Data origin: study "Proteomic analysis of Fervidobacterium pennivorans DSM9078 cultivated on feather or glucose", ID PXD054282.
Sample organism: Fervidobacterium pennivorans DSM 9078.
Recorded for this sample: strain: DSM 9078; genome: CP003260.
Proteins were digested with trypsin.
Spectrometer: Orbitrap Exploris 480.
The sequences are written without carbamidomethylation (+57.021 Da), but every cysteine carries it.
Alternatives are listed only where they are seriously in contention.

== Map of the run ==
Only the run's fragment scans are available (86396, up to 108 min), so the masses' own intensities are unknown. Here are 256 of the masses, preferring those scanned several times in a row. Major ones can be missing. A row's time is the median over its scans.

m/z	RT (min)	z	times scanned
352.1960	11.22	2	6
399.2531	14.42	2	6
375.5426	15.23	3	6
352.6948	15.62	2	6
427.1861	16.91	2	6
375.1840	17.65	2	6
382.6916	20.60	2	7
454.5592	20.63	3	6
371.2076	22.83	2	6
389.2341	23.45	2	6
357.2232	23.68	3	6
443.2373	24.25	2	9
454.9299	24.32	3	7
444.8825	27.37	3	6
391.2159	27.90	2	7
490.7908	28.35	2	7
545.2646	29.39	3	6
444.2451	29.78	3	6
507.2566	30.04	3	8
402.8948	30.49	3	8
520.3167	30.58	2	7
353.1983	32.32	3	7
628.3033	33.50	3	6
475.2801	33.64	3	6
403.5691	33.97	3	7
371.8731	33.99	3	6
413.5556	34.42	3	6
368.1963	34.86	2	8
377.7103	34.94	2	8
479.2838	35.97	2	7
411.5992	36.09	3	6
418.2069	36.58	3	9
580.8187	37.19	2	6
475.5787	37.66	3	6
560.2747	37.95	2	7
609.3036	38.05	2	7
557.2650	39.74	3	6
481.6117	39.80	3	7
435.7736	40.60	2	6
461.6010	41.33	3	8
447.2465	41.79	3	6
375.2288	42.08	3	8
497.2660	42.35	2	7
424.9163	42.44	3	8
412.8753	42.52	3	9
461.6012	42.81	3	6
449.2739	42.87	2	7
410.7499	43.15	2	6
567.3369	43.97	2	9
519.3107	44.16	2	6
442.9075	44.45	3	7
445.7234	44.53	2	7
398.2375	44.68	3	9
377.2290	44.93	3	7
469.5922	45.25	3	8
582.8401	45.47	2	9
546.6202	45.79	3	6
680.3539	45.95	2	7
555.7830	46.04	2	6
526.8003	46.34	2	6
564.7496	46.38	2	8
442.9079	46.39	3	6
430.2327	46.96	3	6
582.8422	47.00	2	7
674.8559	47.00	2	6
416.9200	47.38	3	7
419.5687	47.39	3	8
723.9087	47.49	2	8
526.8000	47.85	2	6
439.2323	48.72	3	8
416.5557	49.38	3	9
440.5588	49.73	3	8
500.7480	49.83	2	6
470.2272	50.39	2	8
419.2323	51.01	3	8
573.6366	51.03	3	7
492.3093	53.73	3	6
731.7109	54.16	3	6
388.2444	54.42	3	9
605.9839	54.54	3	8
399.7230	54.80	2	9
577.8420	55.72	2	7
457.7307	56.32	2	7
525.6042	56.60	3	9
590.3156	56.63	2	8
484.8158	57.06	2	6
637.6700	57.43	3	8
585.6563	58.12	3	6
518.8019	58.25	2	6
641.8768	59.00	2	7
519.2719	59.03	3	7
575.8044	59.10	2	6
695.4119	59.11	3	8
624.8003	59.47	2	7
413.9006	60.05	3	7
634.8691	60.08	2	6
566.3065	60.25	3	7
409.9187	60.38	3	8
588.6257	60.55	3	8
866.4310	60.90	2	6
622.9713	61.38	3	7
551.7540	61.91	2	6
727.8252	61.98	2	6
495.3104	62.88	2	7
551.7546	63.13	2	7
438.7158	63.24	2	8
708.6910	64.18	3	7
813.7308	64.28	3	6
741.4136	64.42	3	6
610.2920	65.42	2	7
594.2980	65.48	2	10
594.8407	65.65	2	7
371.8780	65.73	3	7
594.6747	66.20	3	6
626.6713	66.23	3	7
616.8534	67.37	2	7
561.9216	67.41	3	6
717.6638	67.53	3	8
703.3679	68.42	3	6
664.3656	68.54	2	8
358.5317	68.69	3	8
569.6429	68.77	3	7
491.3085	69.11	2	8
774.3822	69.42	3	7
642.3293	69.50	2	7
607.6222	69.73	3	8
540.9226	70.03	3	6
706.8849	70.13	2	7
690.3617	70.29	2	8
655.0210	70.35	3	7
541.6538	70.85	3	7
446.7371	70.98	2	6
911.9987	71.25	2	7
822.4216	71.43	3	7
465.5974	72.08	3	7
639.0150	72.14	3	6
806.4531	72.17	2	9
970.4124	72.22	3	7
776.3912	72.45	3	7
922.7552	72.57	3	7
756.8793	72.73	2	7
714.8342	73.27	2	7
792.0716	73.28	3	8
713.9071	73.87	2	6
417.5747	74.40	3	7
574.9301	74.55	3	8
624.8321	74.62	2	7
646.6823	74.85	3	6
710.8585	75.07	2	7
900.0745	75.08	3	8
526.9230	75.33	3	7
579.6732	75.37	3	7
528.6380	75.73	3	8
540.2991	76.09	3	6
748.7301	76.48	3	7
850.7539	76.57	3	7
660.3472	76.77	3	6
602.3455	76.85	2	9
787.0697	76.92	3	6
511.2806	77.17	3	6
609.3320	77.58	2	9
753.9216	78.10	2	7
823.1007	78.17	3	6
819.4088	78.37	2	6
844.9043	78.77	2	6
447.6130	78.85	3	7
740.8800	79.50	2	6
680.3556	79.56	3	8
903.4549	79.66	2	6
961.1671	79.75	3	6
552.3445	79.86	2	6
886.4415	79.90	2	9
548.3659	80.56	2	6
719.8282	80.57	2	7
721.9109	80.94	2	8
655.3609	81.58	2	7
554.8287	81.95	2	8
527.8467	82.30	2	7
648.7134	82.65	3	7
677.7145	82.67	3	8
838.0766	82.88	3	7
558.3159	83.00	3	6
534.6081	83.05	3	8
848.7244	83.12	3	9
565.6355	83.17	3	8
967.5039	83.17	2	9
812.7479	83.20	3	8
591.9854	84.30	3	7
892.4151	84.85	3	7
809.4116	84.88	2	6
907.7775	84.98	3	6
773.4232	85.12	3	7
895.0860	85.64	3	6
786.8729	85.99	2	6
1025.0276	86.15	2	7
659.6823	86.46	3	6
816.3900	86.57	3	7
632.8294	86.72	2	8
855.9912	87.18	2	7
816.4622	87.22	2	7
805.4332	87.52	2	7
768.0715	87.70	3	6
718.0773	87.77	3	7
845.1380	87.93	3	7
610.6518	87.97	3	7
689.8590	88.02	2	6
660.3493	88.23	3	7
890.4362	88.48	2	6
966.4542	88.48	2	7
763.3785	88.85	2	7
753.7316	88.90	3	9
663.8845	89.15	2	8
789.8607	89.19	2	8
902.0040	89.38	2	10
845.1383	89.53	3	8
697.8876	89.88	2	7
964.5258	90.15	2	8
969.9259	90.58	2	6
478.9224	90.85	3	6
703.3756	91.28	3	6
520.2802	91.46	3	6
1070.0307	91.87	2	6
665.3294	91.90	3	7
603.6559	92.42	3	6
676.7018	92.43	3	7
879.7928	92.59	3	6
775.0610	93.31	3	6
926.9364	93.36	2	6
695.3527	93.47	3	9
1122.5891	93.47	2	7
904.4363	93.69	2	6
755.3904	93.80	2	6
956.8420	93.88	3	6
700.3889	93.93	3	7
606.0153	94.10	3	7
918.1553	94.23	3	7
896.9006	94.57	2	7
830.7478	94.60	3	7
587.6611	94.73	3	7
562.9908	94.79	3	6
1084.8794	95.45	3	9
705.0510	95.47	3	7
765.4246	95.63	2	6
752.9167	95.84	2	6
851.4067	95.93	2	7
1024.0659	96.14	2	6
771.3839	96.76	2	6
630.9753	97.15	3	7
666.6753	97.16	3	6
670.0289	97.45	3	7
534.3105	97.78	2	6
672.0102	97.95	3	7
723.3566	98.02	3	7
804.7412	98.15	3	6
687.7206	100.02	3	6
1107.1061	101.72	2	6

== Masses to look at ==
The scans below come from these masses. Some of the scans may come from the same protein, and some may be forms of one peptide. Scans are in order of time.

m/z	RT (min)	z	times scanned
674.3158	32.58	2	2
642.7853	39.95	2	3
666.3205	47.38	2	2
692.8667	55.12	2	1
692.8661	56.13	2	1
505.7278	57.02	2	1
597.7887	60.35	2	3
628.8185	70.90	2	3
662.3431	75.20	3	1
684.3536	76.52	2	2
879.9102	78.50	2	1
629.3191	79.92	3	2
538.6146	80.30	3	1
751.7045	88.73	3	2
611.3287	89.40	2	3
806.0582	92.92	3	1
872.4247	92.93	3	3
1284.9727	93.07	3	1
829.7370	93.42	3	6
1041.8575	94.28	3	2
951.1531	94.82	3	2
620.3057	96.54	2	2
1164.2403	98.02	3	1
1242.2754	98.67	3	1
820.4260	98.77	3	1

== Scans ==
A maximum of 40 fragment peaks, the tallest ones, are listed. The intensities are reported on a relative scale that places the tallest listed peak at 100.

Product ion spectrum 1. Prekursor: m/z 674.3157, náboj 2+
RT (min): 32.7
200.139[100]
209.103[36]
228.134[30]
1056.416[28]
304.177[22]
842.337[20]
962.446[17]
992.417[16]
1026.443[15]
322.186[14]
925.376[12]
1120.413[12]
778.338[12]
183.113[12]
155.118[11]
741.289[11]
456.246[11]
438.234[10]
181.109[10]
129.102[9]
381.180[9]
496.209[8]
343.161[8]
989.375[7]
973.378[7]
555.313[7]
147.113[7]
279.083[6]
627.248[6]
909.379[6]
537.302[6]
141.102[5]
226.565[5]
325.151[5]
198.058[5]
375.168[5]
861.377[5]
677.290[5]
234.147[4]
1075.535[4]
Labelled peaks:
147.113: y1
1026.443: y8
209.103: b2
322.186: b3
129.102: y1-H2O
962.446: y8-CH4SO
1075.535: y9-CH4SO
304.177: b3-H2O
181.109: a2
Possible sequences: {"HAIPYDDM(+15.99)LEK": "55%"}
From: ABC-type dipeptide transport system, periplasmic component (Ferpe_0409, H9UAK6), if the peptide is right

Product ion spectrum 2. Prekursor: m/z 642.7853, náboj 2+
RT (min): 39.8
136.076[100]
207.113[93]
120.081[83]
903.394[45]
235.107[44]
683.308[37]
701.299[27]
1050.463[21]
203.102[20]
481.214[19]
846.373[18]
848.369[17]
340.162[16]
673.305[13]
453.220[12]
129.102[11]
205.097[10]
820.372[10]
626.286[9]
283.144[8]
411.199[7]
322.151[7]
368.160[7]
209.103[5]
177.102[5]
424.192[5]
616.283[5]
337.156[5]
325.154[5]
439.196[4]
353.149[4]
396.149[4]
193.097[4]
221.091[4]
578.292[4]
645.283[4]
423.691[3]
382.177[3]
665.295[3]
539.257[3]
Labelled peaks:
203.102: y2
340.162: y3
411.199: y4
539.257: y5
626.286: y6
683.308: y7
846.373: y8
423.691: y8++
903.394: y9
1050.463: y10
235.107: b2
382.177: b3
439.196: b4
322.151: y3-H2O
665.295: y7-H2O
207.113: a2
177.102: internal-FG-CO
193.097: internal-GY-CO
205.097: internal-FG
209.103: internal-AH
221.091: internal-GY
368.160: internal-YFG
424.192: internal-SQAH
120.081: immonium F
136.076: immonium Y
Possible sequences: {"AYFGYGSQAHPS": "99%"}
From: ABC-type dipeptide transport system, periplasmic component (Ferpe_0409, H9UAK6)

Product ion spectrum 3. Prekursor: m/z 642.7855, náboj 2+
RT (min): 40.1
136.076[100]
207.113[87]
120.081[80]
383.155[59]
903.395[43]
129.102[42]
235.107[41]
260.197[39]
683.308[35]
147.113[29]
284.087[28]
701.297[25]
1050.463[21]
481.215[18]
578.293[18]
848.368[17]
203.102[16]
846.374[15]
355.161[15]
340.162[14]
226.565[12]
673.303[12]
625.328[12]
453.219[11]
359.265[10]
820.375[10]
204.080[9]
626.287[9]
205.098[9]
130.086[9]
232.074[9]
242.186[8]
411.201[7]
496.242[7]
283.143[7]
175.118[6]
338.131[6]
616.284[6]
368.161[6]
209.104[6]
The same precursor as scan 2 and at about the same time. Recurring here: that scan's y2, y3, y4, y6, y7, y8, y9 and y10.
Labelled peaks:
203.102: y2
340.162: y3
411.201: y4
626.287: y6
683.308: y7
846.374: y8
903.395: y9
1050.463: y10
235.107: b2
207.113: a2
205.098: internal-FG
209.104: internal-AH
368.161: internal-YFG
120.081: immonium F
136.076: immonium Y
Possible sequences: {"AYFGYGSQAHPS": "99%"}
From: ABC-type dipeptide transport system, periplasmic component (Ferpe_0409, H9UAK6)

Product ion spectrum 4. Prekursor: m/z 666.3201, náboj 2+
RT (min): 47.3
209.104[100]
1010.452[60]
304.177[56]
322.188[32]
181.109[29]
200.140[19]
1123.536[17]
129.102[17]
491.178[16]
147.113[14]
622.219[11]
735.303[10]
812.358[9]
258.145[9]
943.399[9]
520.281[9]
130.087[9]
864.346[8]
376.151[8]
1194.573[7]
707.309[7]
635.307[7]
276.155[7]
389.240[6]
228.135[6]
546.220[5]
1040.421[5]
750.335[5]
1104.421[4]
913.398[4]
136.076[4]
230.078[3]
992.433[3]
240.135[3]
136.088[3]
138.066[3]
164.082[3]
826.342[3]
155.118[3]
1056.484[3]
Labelled peaks:
147.113: y1
276.155: y2
389.240: y3
520.281: y4
635.307: y5
750.335: y6
913.398: y7
1010.452: y8
1123.536: y9
1194.573: y10
209.104: b2
322.188: b3
812.358: b7
943.399: b8
1056.484: b9
129.102: y1-H2O
130.087: y1-NH3
258.145: y2-H2O
992.433: y8-H2O
304.177: b3-H2O
181.109: a2
376.151: internal-PYD
491.178: internal-PYDD
622.219: internal-PYDDM
735.303: internal-PYDDML
136.076: immonium Y
Possible sequences: {"HAIPYDDMLEK": "99%"}
From: ABC-type dipeptide transport system, periplasmic component (Ferpe_0409, H9UAK6)

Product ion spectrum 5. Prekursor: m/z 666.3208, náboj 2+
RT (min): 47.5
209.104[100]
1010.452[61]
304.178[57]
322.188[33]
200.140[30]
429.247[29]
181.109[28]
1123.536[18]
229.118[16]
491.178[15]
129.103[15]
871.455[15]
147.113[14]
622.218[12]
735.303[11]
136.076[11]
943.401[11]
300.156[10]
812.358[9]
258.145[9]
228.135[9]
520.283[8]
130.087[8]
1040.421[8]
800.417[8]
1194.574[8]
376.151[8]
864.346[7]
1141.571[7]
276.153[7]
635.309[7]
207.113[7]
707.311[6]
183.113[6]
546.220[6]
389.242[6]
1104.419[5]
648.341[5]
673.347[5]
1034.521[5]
The same precursor as scan 4 and at about the same time. Recurring here: scan 4's y1, y2, y3, y4, y5, y8, y9 and y10.
Labelled peaks:
147.113: y1
276.153: y2
389.242: y3
520.283: y4
635.309: y5
1010.452: y8
1123.536: y9
1194.574: y10
209.104: b2
322.188: b3
812.358: b7
943.401: b8
129.103: y1-H2O
130.087: y1-NH3
258.145: y2-H2O
304.178: b3-H2O
181.109: a2
376.151: internal-PYD
491.178: internal-PYDD
622.218: internal-PYDDM
735.303: internal-PYDDML
136.076: immonium Y
Possible sequences: {"HAIPYDDMLEK": "99%"}
From: ABC-type dipeptide transport system, periplasmic component (Ferpe_0409, H9UAK6)

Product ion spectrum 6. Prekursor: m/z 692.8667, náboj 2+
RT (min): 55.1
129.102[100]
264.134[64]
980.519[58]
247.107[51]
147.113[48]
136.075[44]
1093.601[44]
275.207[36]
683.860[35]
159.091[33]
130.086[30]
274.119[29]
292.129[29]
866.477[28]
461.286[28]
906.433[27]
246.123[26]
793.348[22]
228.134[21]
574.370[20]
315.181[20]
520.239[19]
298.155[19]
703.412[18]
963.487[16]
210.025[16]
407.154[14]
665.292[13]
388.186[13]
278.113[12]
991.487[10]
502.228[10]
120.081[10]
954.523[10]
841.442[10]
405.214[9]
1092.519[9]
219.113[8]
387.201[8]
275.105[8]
Labelled peaks:
147.113: y1
275.207: y2
461.286: y3
574.370: y4
703.412: y5
866.477: y6
980.519: y7
1093.601: y8
292.129: b2
405.214: b3
129.102: y1-H2O
130.086: y1-NH3
963.487: y7-NH3
274.119: b2-H2O
275.105: b2-NH3
387.201: b3-H2O
388.186: b3-NH3
502.228: b4-NH3
665.292: b5-NH3
793.348: b6-H2O
906.433: b7-H2O
1092.519: b8-H2O
264.134: a2
683.860: precursor-H2O++
228.134: internal-IN
278.113: internal-NY
315.181: internal-WK
407.154: internal-NYE
520.239: internal-INYE
136.075: immonium Y
159.091: immonium W
Possible sequences: {"QYINYELWKK": "99%"}
From: ABC-type dipeptide transport system, periplasmic component (Ferpe_0409, H9UAK6)

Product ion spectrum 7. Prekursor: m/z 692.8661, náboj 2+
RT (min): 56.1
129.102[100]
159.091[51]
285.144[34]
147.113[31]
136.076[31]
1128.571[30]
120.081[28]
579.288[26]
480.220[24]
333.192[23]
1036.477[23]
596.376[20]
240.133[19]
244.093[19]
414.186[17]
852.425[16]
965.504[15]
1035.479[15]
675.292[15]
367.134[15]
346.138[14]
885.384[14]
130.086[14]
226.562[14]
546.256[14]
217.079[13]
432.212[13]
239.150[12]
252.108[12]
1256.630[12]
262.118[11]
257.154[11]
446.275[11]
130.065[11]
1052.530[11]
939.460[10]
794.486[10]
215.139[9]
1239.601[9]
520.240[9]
Labelled peaks:
147.113: y1
333.192: y2
446.275: y3
852.425: y6
965.504: y7
1128.571: y8
1256.630: y9
939.460: b7
1052.530: b8
129.102: y1-H2O
130.086: y1-NH3
1239.601: y9-NH3
239.150: b2-H2O
240.133: b2-NH3
520.240: internal-INYE
136.076: immonium Y
159.091: immonium W
Possible sequences: {"KQYINYELWK": "99%"}
From: ABC-type dipeptide transport system, periplasmic component (Ferpe_0409, H9UAK6)

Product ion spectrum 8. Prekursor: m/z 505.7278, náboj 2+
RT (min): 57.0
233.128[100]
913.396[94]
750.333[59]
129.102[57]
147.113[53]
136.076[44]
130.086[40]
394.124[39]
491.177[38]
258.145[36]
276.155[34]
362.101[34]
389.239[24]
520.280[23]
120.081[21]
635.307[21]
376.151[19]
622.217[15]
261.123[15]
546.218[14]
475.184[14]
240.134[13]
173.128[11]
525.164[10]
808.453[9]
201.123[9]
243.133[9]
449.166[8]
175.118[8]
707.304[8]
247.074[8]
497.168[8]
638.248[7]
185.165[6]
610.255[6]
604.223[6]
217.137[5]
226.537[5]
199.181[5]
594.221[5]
Against scan 4, the neutral mass is about 321.18 Da lighter. Recurring here: that scan's y1, y2, y3, y4, y5, y6 and y7. Moved by the same mass: that scan's b7 to 491.177 (b4 here), b8 to 622.217 (b5 here).
Labelled peaks:
147.113: y1
276.155: y2
389.239: y3
520.280: y4
635.307: y5
750.333: y6
913.396: y7
261.123: b2
376.151: b3
491.177: b4
622.217: b5
129.102: y1-H2O
130.086: y1-NH3
258.145: y2-H2O
233.128: a2
594.221: a5
243.133: internal-LE
247.074: internal-DM
362.101: internal-DDM
394.124: internal-YDD
475.184: internal-DDML
525.164: internal-YDDM
136.076: immonium Y
Possible sequences: {"PYDDMLEK": "99%"}
From: ABC-type dipeptide transport system, periplasmic component (Ferpe_0409, H9UAK6)

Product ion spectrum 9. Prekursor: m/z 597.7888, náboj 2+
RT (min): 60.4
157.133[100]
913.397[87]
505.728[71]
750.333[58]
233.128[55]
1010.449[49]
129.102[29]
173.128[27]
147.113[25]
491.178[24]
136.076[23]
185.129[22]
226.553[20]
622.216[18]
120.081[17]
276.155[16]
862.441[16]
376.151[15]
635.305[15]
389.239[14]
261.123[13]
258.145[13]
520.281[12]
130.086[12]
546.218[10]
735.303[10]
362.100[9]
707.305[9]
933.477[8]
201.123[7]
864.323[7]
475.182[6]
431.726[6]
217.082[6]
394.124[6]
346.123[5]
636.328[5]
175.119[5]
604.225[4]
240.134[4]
Relative to scan 4, the neutral mass is about 137.06 Da lighter. The peaks in common include that scan's y1, y2, y3, y4, y5, y6, y7 and y8. Moved by the same mass: scan 4's b3 to 185.129 (b2 here).
Labelled peaks:
147.113: y1
276.155: y2
389.239: y3
520.281: y4
635.305: y5
750.333: y6
913.397: y7
1010.449: y8
505.728: y8++
185.129: b2
129.102: y1-H2O
130.086: y1-NH3
258.145: y2-H2O
157.133: a2
233.128: internal-PY-CO
261.123: internal-PY
362.100: internal-DDM
376.151: internal-PYD
394.124: internal-YDD
475.182: internal-DDML
491.178: internal-PYDD
622.216: internal-PYDDM
735.303: internal-PYDDML
136.076: immonium Y
Possible sequences: {"AIPYDDMLEK": "99%"}
From: ABC-type dipeptide transport system, periplasmic component (Ferpe_0409, H9UAK6)

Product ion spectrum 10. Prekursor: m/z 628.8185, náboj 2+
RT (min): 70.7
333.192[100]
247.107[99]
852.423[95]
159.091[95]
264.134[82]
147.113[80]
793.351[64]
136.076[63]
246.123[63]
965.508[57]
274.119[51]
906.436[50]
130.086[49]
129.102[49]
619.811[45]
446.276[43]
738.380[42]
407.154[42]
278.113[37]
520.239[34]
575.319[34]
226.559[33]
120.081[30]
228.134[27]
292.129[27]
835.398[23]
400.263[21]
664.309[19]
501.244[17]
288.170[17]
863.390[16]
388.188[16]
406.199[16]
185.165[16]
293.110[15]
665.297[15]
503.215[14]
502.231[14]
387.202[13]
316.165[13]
Against scan 7, the neutral mass is about 128.10 Da lighter. Recurring here: that scan's y1, y2, y3, y6 and y7.
Labelled peaks:
147.113: y1
333.192: y2
446.276: y3
575.319: y4
738.380: y5
852.423: y6
965.508: y7
292.129: b2
129.102: y1-H2O
130.086: y1-NH3
316.165: y2-NH3
835.398: y6-NH3
274.119: b2-H2O
387.202: b3-H2O
388.188: b3-NH3
501.244: b4-H2O
502.231: b4-NH3
664.309: b5-H2O
665.297: b5-NH3
793.351: b6-H2O
906.436: b7-H2O
264.134: a2
619.811: precursor-H2O++
228.134: internal-IN
278.113: internal-NY
406.199: internal-YEL
407.154: internal-NYE
520.239: internal-INYE
136.076: immonium Y
159.091: immonium W
Possible sequences: {"QYINYELWK": "99%"}
From: ABC-type dipeptide transport system, periplasmic component (Ferpe_0409, H9UAK6)

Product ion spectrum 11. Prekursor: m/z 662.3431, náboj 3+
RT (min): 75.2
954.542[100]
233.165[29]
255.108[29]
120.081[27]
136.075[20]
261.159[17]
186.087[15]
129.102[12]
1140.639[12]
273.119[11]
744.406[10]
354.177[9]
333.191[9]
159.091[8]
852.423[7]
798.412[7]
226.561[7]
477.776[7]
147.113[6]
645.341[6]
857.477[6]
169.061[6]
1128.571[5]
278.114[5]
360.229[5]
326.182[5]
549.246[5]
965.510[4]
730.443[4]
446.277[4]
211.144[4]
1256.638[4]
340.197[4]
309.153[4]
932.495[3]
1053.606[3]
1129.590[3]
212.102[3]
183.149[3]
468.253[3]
Compared with scan 7, the neutral mass is about 600.29 Da heavier. Shared peaks include scan 7's y1, y2, y3, y6, y7, y8 and y9.
Labelled peaks:
147.113: y1
333.191: y2
446.277: y3
852.423: y6
965.510: y7
1128.571: y8
1256.638: y9
798.412: y12++
261.159: b2
129.102: y1-H2O
233.165: a2
340.197: internal-PNK
468.253: internal-PNKQ
744.406: internal-PNKQYI
120.081: immonium F
136.075: immonium Y
159.091: immonium W
Possible sequences: {"LFEPNKQYINYELWK": "99%"}
From: ABC-type dipeptide transport system, periplasmic component (Ferpe_0409, H9UAK6)

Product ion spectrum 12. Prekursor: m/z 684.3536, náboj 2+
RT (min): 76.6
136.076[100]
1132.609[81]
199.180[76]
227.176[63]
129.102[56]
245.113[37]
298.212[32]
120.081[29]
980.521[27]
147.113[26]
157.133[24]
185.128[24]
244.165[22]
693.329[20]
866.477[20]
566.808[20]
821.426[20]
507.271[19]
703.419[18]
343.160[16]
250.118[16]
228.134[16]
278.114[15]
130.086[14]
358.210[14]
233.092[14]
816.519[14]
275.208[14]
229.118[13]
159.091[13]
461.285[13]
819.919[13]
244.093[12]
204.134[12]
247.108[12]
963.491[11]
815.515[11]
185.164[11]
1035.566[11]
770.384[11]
Compared with scan 6, the neutral mass is about 17.03 Da lighter. The peaks in common include that scan's y1, y2, y3, y5, y6 and y7.
Labelled peaks:
147.113: y1
275.208: y2
461.285: y3
703.419: y5
866.477: y6
980.521: y7
129.102: y1-H2O
130.086: y1-NH3
963.491: y7-NH3
247.108: a2
136.076: immonium Y
159.091: immonium W
Possible sequences: {"(-17.03)-QYINYELWKK": "99%"}
From: ABC-type dipeptide transport system, periplasmic component (Ferpe_0409, H9UAK6)
Probable second peptide in the scan: LLAIVENYPTLKADANFR/3 at m/z 683.38, with b2 227.176, b3 298.212, y4 507.271, y6 693.329, y7 821.426, y9 1035.566, y10 1132.609

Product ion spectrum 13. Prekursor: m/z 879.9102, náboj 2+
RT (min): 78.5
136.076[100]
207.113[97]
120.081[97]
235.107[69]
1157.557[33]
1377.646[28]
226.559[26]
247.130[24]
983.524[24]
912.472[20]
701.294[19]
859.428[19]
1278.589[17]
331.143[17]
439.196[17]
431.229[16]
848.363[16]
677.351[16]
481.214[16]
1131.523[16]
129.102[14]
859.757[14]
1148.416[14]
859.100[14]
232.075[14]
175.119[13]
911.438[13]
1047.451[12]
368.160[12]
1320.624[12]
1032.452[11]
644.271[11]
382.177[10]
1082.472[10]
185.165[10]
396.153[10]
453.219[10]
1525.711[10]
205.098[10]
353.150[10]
Relative to scan 3, the neutral mass is about 474.25 Da heavier. Recurring here: that scan's b2. Shifted by that mass: that scan's y2 to 677.351 (y6 here), y7 to 1157.557 (y11 here), y8 to 1320.624 (y12 here), y9 to 1377.646 (y13 here).
Labelled peaks:
247.130: y2
677.351: y6
1157.557: y11
1320.624: y12
1377.646: y13
235.107: b2
382.177: b3
439.196: b4
1082.472: b10
207.113: a2
205.098: internal-FG
368.160: internal-YFG
431.229: internal-PSFV
120.081: immonium F
136.076: immonium Y
Possible sequences: {"AYFGYGSQAHPSFVID": "90%"}
From: ABC-type dipeptide transport system, periplasmic component (Ferpe_0409, H9UAK6)

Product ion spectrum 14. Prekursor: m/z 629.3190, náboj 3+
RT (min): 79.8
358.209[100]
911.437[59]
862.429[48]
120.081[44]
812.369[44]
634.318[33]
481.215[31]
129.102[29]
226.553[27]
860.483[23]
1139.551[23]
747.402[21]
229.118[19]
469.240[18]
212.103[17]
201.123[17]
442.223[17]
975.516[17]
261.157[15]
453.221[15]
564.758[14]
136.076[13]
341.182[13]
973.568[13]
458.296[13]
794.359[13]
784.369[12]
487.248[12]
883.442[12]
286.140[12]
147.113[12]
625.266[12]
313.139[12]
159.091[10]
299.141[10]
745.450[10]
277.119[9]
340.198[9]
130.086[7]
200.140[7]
Labelled peaks:
147.113: y1
261.157: y2
358.209: y3
487.248: y4
634.318: y5
747.402: y6
862.429: y7
975.516: y8
481.215: b5
812.369: b8
911.437: b9
1139.551: b11
129.102: y1-H2O
130.086: y1-NH3
340.198: y3-H2O
341.182: y3-NH3
469.240: y4-H2O
794.359: b8-H2O
453.221: a5
784.369: a8
883.442: a9
201.123: internal-ID-CO
212.103: internal-PN
229.118: internal-ID
277.119: internal-FE
120.081: immonium F
Possible sequences: {"GSQAHPSFVIDLFEPNK": "99%"}
From: ABC-type dipeptide transport system, periplasmic component (Ferpe_0409, H9UAK6)

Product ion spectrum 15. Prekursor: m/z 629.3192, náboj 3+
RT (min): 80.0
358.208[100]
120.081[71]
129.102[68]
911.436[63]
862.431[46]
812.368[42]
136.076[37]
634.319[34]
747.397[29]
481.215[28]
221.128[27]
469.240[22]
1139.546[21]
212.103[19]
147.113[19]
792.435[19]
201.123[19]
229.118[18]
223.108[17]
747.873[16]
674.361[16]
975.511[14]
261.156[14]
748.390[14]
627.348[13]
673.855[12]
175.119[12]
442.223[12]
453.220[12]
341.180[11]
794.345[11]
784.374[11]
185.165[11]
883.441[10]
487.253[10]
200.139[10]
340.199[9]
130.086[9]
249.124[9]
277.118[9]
The same precursor as scan 14 and at about the same time. Shared peaks include scan 14's y1, y2, y3, y4, y5, y6, y7 and y8.
Labelled peaks:
147.113: y1
261.156: y2
358.208: y3
487.253: y4
634.319: y5
747.397: y6
862.431: y7
975.511: y8
481.215: b5
812.368: b8
911.436: b9
1139.546: b11
129.102: y1-H2O
130.086: y1-NH3
340.199: y3-H2O
341.180: y3-NH3
469.240: y4-H2O
453.220: a5
784.374: a8
883.441: a9
201.123: internal-ID-CO
212.103: internal-PN
229.118: internal-ID
249.124: internal-FE-CO
277.118: internal-FE
120.081: immonium F
Possible sequences: {"GSQAHPSFVIDLFEPNK": "99%"}
From: ABC-type dipeptide transport system, periplasmic component (Ferpe_0409, H9UAK6)

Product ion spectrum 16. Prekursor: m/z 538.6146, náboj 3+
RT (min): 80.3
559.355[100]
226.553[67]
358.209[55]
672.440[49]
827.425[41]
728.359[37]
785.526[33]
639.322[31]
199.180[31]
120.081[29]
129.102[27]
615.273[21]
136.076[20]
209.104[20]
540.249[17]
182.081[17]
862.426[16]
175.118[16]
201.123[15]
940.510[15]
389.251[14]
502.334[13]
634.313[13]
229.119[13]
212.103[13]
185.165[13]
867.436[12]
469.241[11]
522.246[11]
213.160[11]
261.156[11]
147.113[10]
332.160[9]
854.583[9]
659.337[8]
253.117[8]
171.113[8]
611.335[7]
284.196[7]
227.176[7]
Compared with scan 14, the neutral mass is about 272.11 Da lighter. Shared peaks include scan 14's y1, y2, y3, y5 and y7. Moved by the same mass: scan 14's b5 to 209.104 (b2 here), b8 to 540.249 (b5 here), b9 to 639.322 (b6 here), b11 to 867.436 (b8 here).
Labelled peaks:
147.113: y1
261.156: y2
358.209: y3
634.313: y5
862.426: y7
611.335: y10++
209.104: b2
540.249: b5
639.322: b6
867.436: b8
129.102: y1-H2O
469.241: y4-H2O
522.246: b5-H2O
332.160: internal-PSF
659.337: internal-PSFVID
120.081: immonium F
Possible sequences: {"AHPSFVIDLFEPNK": "99%"}
From: ABC-type dipeptide transport system, periplasmic component (Ferpe_0409, H9UAK6)

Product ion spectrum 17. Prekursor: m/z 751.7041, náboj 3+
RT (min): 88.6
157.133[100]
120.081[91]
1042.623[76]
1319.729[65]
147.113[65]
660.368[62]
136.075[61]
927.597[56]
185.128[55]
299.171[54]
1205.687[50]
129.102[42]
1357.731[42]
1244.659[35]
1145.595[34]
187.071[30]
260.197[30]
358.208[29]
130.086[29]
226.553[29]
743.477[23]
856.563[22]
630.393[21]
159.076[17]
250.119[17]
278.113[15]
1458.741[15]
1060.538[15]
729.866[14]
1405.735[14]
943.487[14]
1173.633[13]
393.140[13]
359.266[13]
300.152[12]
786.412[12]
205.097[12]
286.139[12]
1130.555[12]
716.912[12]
Labelled peaks:
147.113: y1
358.208: y3
1405.735: y12
205.097: b2
129.102: y1-H2O
130.086: y1-NH3
278.113: internal-GYG
120.081: immonium F
136.075: immonium Y
Possible sequences: {"FGYGSQAHPSFVIDLFEPNK": "75%"}
From: ABC-type dipeptide transport system, periplasmic component (Ferpe_0409, H9UAK6), if the peptide is right

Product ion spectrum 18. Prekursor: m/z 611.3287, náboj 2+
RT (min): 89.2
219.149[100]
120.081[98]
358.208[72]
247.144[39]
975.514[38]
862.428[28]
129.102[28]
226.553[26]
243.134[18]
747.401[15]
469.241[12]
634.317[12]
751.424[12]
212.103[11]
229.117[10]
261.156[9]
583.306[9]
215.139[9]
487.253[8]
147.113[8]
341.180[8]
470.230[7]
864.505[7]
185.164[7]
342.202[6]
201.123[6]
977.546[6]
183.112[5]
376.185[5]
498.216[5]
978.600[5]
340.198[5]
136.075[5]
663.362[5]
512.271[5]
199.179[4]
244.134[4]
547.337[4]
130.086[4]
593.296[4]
Compared with scan 16, the neutral mass is about 392.18 Da lighter. Shared peaks include that scan's y1, y2, y3, y5 and y7. Shifted by that mass: that scan's b6 to 247.144 (b2 here).
Labelled peaks:
147.113: y1
261.156: y2
358.208: y3
487.253: y4
634.317: y5
747.401: y6
862.428: y7
975.514: y8
247.144: b2
129.102: y1-H2O
130.086: y1-NH3
340.198: y3-H2O
341.180: y3-NH3
469.241: y4-H2O
219.149: a2
201.123: internal-ID-CO
212.103: internal-PN
229.117: internal-ID
342.202: internal-IDL
376.185: internal-DLF
120.081: immonium F
Possible sequences: {"FVIDLFEPNK": "99%"}
From: ABC-type dipeptide transport system, periplasmic component (Ferpe_0409, H9UAK6)

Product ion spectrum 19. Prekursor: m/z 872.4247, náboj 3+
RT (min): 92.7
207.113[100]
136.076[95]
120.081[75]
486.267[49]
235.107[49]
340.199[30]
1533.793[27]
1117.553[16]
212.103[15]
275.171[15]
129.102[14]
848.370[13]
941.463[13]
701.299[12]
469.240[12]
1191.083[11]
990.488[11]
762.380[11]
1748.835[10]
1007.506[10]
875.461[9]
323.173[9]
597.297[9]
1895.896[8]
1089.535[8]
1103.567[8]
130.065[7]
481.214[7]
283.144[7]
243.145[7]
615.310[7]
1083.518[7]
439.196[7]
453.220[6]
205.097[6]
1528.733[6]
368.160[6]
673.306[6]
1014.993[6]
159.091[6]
Compared with scan 13, the neutral mass is about 856.45 Da heavier. The peaks in common include that scan's b2 and b4. Moved by the same mass: scan 13's y2 to 1103.567 (y9 here), y6 to 1533.793 (y13 here).
Labelled peaks:
275.171: y2
486.267: y4
615.310: y5
762.380: y6
875.461: y7
990.488: y8
1103.567: y9
1533.793: y13
1007.506: y18++
1117.553: y20++
1191.083: y21++
235.107: b2
439.196: b4
469.240: y4-NH3
597.297: y5-H2O
207.113: a2
205.097: internal-FG
212.103: internal-PN
243.145: internal-NK
340.199: internal-PNK
368.160: internal-YFG
120.081: immonium F
136.076: immonium Y
Possible sequences: {"AYFGYGSQAHPSFVIDLFEPNKQ": "99%"}
From: ABC-type dipeptide transport system, periplasmic component (Ferpe_0409, H9UAK6)

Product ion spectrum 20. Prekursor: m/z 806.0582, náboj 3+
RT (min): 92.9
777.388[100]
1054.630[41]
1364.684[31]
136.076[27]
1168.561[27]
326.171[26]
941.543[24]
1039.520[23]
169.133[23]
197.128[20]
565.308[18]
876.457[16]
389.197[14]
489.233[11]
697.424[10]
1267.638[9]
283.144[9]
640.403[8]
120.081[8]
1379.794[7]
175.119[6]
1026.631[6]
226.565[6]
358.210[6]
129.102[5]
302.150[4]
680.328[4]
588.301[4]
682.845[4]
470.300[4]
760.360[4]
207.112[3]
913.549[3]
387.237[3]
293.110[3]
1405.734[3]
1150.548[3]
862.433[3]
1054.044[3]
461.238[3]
Labelled peaks:
358.210: y3
862.433: y7
1405.734: y12
129.102: y1-H2O
283.144: a2
120.081: immonium F
136.076: immonium Y
Possible sequences: {"YFGYGSQAHPSFVIDLFEPNK": "60%"}
From: ABC-type dipeptide transport system, periplasmic component (Ferpe_0409, H9UAK6), if the peptide is right

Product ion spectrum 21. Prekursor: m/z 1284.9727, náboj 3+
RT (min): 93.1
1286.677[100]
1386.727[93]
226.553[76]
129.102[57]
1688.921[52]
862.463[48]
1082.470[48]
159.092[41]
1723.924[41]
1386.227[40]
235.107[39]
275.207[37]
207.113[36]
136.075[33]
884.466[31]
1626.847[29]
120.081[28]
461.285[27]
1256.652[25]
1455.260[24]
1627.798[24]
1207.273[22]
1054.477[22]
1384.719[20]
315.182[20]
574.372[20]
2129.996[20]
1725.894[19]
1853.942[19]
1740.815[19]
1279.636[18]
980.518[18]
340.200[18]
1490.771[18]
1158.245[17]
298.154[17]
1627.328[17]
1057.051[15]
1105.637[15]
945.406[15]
Compared with scan 6, this peptide measures about 2468.18 Da heavier. Recurring here: that scan's y2, y3, y4 and y7.
Labelled peaks:
275.207: y2
461.285: y3
574.372: y4
980.518: y7
1256.652: y9
1384.719: y10
1626.847: y12
1723.924: y13
862.463: y13++
1057.051: y16++
1386.227: y22++
235.107: b2
945.406: b9
1082.470: b10
1740.815: b16
2129.996: b19
129.102: y1-H2O
207.113: a2
1054.477: a10
315.182: internal-WK
340.200: internal-PNK
120.081: immonium F
136.075: immonium Y
159.092: immonium W
1386.727: y22++ iso1
Possible sequences: {"AYFGYGSQAHPSFVIDLFEPNKQYINYELWKK": "90%"}
From: ABC-type dipeptide transport system, periplasmic component (Ferpe_0409, H9UAK6)

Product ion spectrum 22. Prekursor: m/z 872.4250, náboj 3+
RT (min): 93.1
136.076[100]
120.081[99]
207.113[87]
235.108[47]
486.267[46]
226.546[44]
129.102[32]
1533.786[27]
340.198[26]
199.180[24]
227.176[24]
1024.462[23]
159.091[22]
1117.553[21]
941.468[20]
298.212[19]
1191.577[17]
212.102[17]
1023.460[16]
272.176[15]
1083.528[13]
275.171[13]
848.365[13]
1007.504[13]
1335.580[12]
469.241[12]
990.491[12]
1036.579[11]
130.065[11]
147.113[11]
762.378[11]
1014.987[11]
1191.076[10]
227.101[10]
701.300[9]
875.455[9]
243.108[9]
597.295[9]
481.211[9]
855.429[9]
The same precursor as scan 19 and at about the same time. Recurring here: that scan's y4, y6, y7, y8, y13, y18++, y20++ and y21++.
Labelled peaks:
275.171: y2
486.267: y4
762.378: y6
875.455: y7
990.491: y8
1533.786: y13
1007.504: y18++
1117.553: y20++
1191.076: y21++
235.108: b2
469.241: y4-NH3
597.295: y5-H2O
207.113: a2
212.102: internal-PN
227.101: internal-EP
340.198: internal-PNK
120.081: immonium F
136.076: immonium Y
1191.577: y21++ iso1
Possible sequences: {"AYFGYGSQAHPSFVIDLFEPNKQ": "90%"}
From: ABC-type dipeptide transport system, periplasmic component (Ferpe_0409, H9UAK6)

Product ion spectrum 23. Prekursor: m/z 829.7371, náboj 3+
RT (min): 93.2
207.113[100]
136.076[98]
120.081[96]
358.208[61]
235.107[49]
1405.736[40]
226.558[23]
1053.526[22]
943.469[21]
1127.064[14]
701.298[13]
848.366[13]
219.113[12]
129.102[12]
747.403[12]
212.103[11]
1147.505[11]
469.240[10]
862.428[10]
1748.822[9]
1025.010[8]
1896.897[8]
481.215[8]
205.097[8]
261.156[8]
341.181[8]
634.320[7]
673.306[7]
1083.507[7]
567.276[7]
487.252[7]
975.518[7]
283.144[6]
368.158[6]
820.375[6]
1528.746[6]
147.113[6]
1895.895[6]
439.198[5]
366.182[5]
Relative to scan 19, the neutral mass is about 128.06 Da lighter. Shared peaks include that scan's b2 and b4. Shifted by that mass: that scan's y2 to 147.113 (y1 here), y4 to 358.208 (y3 here), y5 to 487.252 (y4 here), y6 to 634.320 (y5 here), y7 to 747.403 (y6 here).
Labelled peaks:
147.113: y1
261.156: y2
358.208: y3
487.252: y4
634.320: y5
747.403: y6
862.428: y7
975.518: y8
1405.736: y12
943.469: y17++
1025.010: y18++
1053.526: y19++
1127.064: y20++
235.107: b2
439.198: b4
129.102: y1-H2O
341.181: y3-NH3
469.240: y4-H2O
207.113: a2
205.097: internal-FG
212.103: internal-PN
368.158: internal-YFG
120.081: immonium F
136.076: immonium Y
Possible sequences: {"AYFGYGSQAHPSFVIDLFEPNK": "99%"}
From: ABC-type dipeptide transport system, periplasmic component (Ferpe_0409, H9UAK6)

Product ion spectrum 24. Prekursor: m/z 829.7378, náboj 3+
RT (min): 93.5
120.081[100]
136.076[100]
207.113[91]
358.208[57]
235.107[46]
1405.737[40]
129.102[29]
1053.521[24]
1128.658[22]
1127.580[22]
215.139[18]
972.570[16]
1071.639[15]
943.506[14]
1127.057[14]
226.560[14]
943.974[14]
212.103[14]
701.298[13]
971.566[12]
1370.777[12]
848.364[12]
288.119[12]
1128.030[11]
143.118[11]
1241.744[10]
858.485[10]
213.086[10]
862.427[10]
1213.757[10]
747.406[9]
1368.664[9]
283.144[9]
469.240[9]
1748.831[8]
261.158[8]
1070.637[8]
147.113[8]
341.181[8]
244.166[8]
The same precursor as scan 23 and at about the same time. Shared peaks include that scan's y1, y2, y3, y6, y7, y12, y19++ and y20++.
Labelled peaks:
147.113: y1
261.158: y2
358.208: y3
747.406: y6
862.427: y7
1405.737: y12
1053.521: y19++
1127.057: y20++
235.107: b2
129.102: y1-H2O
341.181: y3-NH3
469.240: y4-H2O
207.113: a2
212.103: internal-PN
120.081: immonium F
136.076: immonium Y
Possible sequences: {"AYFGYGSQAHPSFVIDLFEPNK": "90%"}
From: ABC-type dipeptide transport system, periplasmic component (Ferpe_0409, H9UAK6)

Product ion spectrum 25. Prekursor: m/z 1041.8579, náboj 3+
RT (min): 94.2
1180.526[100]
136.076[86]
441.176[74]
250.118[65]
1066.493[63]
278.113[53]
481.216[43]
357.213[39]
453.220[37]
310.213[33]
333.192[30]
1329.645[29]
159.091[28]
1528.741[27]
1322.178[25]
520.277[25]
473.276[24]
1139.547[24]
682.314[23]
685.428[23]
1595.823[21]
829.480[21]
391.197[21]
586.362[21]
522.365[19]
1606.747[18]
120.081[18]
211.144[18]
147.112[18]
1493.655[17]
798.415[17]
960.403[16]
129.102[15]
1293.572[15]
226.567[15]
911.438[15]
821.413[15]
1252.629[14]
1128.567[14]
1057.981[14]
Relative to scan 11, the neutral mass is about 1138.54 Da heavier. Shared peaks include scan 11's y1, y2, y8 and y12++.
Labelled peaks:
147.112: y1
333.192: y2
1128.567: y8
1595.823: y12
798.415: y12++
1322.178: y21++
481.216: b5
911.438: b9
1139.547: b11
1252.629: b12
1528.741: b14
129.102: y1-H2O
453.220: a5
391.197: internal-YIN
120.081: immonium F
136.076: immonium Y
159.091: immonium W
Possible sequences: {"GSQAHPSFVIDLFEPNKQYINYELWK": "90%"}
From: ABC-type dipeptide transport system, periplasmic component (Ferpe_0409, H9UAK6)

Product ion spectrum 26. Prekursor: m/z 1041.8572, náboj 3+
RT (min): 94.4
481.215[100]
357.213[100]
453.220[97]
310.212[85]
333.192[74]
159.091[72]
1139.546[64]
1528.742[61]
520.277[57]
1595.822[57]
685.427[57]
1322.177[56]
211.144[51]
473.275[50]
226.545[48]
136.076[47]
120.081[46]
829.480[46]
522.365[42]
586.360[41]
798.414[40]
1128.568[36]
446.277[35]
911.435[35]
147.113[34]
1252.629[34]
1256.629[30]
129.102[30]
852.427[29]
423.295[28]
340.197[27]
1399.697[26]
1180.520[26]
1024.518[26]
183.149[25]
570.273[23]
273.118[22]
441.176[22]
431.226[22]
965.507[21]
The same precursor as scan 25 and at about the same time. Shared peaks include scan 25's b12, b14, y1, y2, y8, y12, y12++ and y21++.
Labelled peaks:
147.113: y1
333.192: y2
446.277: y3
852.427: y6
965.507: y7
1128.568: y8
1256.629: y9
1595.822: y12
798.414: y12++
1322.177: y21++
273.118: b3
481.215: b5
911.435: b9
1024.518: b10
1139.546: b11
570.273: b11++
1252.629: b12
1399.697: b13
1528.742: b14
129.102: y1-H2O
453.220: a5
340.197: internal-PNK
431.226: internal-PSFV
120.081: immonium F
136.076: immonium Y
159.091: immonium W
Possible sequences: {"GSQAHPSFVIDLFEPNKQYINYELWK": "99%"}
From: ABC-type dipeptide transport system, periplasmic component (Ferpe_0409, H9UAK6)

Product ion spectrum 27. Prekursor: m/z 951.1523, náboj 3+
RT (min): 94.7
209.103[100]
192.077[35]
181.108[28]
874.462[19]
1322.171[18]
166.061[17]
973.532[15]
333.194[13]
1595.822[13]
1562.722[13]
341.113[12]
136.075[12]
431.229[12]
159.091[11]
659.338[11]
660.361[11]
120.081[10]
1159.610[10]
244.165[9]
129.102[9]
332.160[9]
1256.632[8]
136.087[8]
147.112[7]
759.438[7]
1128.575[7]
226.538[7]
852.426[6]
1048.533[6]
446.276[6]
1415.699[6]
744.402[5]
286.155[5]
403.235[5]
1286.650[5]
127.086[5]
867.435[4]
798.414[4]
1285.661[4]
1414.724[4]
Against scan 26, the neutral mass is about 272.11 Da lighter. The peaks in common include scan 26's y1, y2, y3, y6, y8 and y21++. Moved by the same mass: scan 26's b5 to 209.103 (b2 here), b11 to 867.435 (b8 here), b14 to 1256.632 (b11 here).
Labelled peaks:
147.112: y1
333.194: y2
446.276: y3
852.426: y6
1128.575: y8
1322.171: y21++
209.103: b2
867.435: b8
1256.632: b11
1595.822: b14
798.414: b14++
129.102: y1-H2O
1048.533: b18-H2O++
181.108: a2
332.160: internal-PSF
431.229: internal-PSFV
659.338: internal-PSFVID
744.402: internal-PNKQYI
120.081: immonium F
136.075: immonium Y
159.091: immonium W
Possible sequences: {"AHPSFVIDLFEPNKQYINYELWK": "90%"}
From: ABC-type dipeptide transport system, periplasmic component (Ferpe_0409, H9UAK6)

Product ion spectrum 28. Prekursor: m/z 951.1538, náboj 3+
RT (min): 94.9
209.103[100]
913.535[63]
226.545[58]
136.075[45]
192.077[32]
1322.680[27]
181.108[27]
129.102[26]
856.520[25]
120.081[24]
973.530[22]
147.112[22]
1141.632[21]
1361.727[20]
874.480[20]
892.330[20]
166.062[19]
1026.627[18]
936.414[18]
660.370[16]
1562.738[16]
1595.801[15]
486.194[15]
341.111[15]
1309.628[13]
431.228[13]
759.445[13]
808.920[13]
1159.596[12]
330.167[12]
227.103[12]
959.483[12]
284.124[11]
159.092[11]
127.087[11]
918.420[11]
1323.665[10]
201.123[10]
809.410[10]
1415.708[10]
Labelled peaks:
147.112: y1
209.103: b2
1595.801: b14
129.102: y1-H2O
181.108: a2
431.228: internal-PSFV
120.081: immonium F
136.075: immonium Y
159.092: immonium W
Possible sequences: {"AHPSFVIDLFEPNKQYINYELWK": "50%"}
From: ABC-type dipeptide transport system, periplasmic component (Ferpe_0409, H9UAK6), if the peptide is right

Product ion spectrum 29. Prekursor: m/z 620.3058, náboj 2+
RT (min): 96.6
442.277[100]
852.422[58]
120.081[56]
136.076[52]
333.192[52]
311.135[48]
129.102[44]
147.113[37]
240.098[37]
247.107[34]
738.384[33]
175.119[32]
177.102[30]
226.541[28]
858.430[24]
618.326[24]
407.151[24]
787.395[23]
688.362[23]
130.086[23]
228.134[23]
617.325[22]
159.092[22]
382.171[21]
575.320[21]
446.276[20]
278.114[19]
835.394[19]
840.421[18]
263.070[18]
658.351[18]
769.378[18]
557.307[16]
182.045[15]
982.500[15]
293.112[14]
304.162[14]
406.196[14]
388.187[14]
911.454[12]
Relative to scan 10, this peptide measures about 17.03 Da lighter. Shared peaks include that scan's y1, y2, y3, y4, y5 and y6.
Labelled peaks:
147.113: y1
333.192: y2
446.276: y3
575.320: y4
738.384: y5
852.422: y6
388.187: b3
129.102: y1-H2O
130.086: y1-NH3
557.307: y4-H2O
835.394: y6-NH3
247.107: a2
406.196: internal-YEL
136.076: immonium Y
159.092: immonium W
Possible sequences: {"(-17.03)-QYINYELWK": "99%"}
From: ABC-type dipeptide transport system, periplasmic component (Ferpe_0409, H9UAK6)

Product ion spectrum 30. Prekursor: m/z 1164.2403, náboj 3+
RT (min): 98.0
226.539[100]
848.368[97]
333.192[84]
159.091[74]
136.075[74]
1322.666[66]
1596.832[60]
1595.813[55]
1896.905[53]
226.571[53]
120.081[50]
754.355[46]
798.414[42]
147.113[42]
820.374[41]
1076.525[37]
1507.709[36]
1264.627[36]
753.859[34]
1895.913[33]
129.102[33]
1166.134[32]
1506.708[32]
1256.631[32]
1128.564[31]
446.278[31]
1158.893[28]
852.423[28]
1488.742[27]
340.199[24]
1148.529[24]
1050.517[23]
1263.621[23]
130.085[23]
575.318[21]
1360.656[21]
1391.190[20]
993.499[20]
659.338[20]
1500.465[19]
Compared with scan 25, the neutral mass is about 367.15 Da heavier. The peaks in common include that scan's y1, y2, y8, y12 and y12++. Shifted by that mass: that scan's b5 to 848.368 (b8 here), b11 to 1506.708 (b14 here), b14 to 1895.913 (b17 here).
Labelled peaks:
147.113: y1
333.192: y2
446.278: y3
575.318: y4
852.423: y6
1128.564: y8
1256.631: y9
1595.813: y12
798.414: y12++
1050.517: y16++
848.368: b8
1506.708: b14
753.859: b14++
1895.913: b17
1263.621: b22++
129.102: y1-H2O
130.085: y1-NH3
1264.627: y20-H2O++
820.374: a8
340.199: internal-PNK
659.338: internal-PSFVID
120.081: immonium F
136.075: immonium Y
159.091: immonium W
754.355: b14++ iso1
1507.709: b14 iso1
1896.905: b17 iso1
Possible sequences: {"FGYGSQAHPSFVIDLFEPNKQYINYELWK": "90%"}
From: ABC-type dipeptide transport system, periplasmic component (Ferpe_0409, H9UAK6)

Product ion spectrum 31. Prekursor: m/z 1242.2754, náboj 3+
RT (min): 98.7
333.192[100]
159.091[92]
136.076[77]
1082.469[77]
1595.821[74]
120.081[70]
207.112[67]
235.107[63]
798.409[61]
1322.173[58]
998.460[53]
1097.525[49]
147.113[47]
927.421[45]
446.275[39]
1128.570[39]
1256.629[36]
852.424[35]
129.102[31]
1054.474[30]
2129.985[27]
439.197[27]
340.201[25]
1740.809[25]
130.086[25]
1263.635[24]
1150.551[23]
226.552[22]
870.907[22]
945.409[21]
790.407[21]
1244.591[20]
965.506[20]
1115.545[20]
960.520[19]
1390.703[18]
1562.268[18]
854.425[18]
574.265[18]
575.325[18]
Compared with scan 21, this peptide measures about 128.09 Da lighter. Recurring here: scan 21's b2, b9, b10, b16 and b19. Moved by the same mass: that scan's y2 to 147.113 (y1 here), y3 to 333.192 (y2 here), y4 to 446.275 (y3 here), y7 to 852.424 (y6 here), y9 to 1128.570 (y8 here).
Labelled peaks:
147.113: y1
333.192: y2
446.275: y3
852.424: y6
965.506: y7
1128.570: y8
1256.629: y9
1595.821: y12
798.409: y12++
1322.173: y21++
1390.703: y22++
1562.268: y26++
235.107: b2
439.197: b4
945.409: b9
1082.469: b10
1740.809: b16
870.907: b16++
2129.985: b19
129.102: y1-H2O
130.086: y1-NH3
854.425: y13-NH3++
207.112: a2
1054.474: a10
120.081: immonium F
136.076: immonium Y
159.091: immonium W
Possible sequences: {"AYFGYGSQAHPSFVIDLFEPNKQYINYELWK": "99%"}
From: ABC-type dipeptide transport system, periplasmic component (Ferpe_0409, H9UAK6)

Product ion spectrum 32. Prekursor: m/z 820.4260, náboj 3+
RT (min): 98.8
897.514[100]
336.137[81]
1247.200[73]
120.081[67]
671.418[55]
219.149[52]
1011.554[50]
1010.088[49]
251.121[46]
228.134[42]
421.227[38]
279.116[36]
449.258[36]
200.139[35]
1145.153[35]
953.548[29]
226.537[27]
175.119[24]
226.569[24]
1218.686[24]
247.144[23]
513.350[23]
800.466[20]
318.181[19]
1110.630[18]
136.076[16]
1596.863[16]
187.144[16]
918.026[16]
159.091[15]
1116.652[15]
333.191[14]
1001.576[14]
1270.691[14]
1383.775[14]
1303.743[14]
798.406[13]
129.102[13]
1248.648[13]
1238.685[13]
Compared with scan 26, the neutral mass is about 664.29 Da lighter. Recurring here: scan 26's y2 and y12++. Moved by the same mass: that scan's b9 to 247.144 (b2 here).
Labelled peaks:
333.191: y2
798.406: y12++
247.144: b2
129.102: y1-H2O
219.149: a2
120.081: immonium F
136.076: immonium Y
159.091: immonium W
Possible sequences: {"FVIDLFEPNKQYINYELWK": "55%"}
From: ABC-type dipeptide transport system, periplasmic component (Ferpe_0409, H9UAK6), if the peptide is right

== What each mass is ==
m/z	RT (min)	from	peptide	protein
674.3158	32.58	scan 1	HAIPYDDM(+15.99)LEK (uncertain)	ABC-type dipeptide transport system, periplasmic component (H9UAK6), if the peptide is right
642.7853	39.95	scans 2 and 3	AYFGYGSQAHPS	ABC-type dipeptide transport system, periplasmic component (H9UAK6)
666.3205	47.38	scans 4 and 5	HAIPYDDMLEK	ABC-type dipeptide transport system, periplasmic component (H9UAK6)
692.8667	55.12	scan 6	QYINYELWKK	ABC-type dipeptide transport system, periplasmic component (H9UAK6)
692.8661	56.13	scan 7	KQYINYELWK	ABC-type dipeptide transport system, periplasmic component (H9UAK6)
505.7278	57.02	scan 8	PYDDMLEK	ABC-type dipeptide transport system, periplasmic component (H9UAK6)
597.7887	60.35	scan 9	AIPYDDMLEK	ABC-type dipeptide transport system, periplasmic component (H9UAK6)
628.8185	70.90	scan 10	QYINYELWK	ABC-type dipeptide transport system, periplasmic component (H9UAK6)
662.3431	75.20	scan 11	LFEPNKQYINYELWK	ABC-type dipeptide transport system, periplasmic component (H9UAK6)
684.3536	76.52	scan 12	(-17.03)-QYINYELWKK	ABC-type dipeptide transport system, periplasmic component (H9UAK6)
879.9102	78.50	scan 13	AYFGYGSQAHPSFVID	ABC-type dipeptide transport system, periplasmic component (H9UAK6)
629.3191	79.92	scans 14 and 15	GSQAHPSFVIDLFEPNK	ABC-type dipeptide transport system, periplasmic component (H9UAK6)
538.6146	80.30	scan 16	AHPSFVIDLFEPNK	ABC-type dipeptide transport system, periplasmic component (H9UAK6)
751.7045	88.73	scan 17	FGYGSQAHPSFVIDLFEPNK (uncertain)	ABC-type dipeptide transport system, periplasmic component (H9UAK6), if the peptide is right
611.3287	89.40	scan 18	FVIDLFEPNK	ABC-type dipeptide transport system, periplasmic component (H9UAK6)
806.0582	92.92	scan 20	YFGYGSQAHPSFVIDLFEPNK (uncertain)	ABC-type dipeptide transport system, periplasmic component (H9UAK6), if the peptide is right
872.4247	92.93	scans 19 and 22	AYFGYGSQAHPSFVIDLFEPNKQ	ABC-type dipeptide transport system, periplasmic component (H9UAK6)
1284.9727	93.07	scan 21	AYFGYGSQAHPSFVIDLFEPNKQYINYELWKK	ABC-type dipeptide transport system, periplasmic component (H9UAK6)
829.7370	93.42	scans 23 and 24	AYFGYGSQAHPSFVIDLFEPNK	ABC-type dipeptide transport system, periplasmic component (H9UAK6)
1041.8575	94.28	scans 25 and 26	GSQAHPSFVIDLFEPNKQYINYELWK	ABC-type dipeptide transport system, periplasmic component (H9UAK6)
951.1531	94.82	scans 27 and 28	AHPSFVIDLFEPNKQYINYELWK	ABC-type dipeptide transport system, periplasmic component (H9UAK6)
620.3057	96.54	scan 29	(-17.03)-QYINYELWK	ABC-type dipeptide transport system, periplasmic component (H9UAK6)
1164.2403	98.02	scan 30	FGYGSQAHPSFVIDLFEPNKQYINYELWK	ABC-type dipeptide transport system, periplasmic component (H9UAK6)
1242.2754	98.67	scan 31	AYFGYGSQAHPSFVIDLFEPNKQYINYELWK	ABC-type dipeptide transport system, periplasmic component (H9UAK6)
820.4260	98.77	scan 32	FVIDLFEPNKQYINYELWK (uncertain)	ABC-type dipeptide transport system, periplasmic component (H9UAK6), if the peptide is right

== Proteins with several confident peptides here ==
- Scans 2, 3, 4, 5, 6, 7, 8, 9, 10, 11, 12, 13, 14, 15, 16, 18, 19, 21, 22, 23, 24, 25, 26, 27, 29, 30 and 31: 19 peptides of ABC-type dipeptide transport system, periplasmic component (Ferpe_0409, H9UAK6). These scans cover residues 308-350 of its 604 residues. Scans 1, 17, 20, 28 and 32 may belong here too.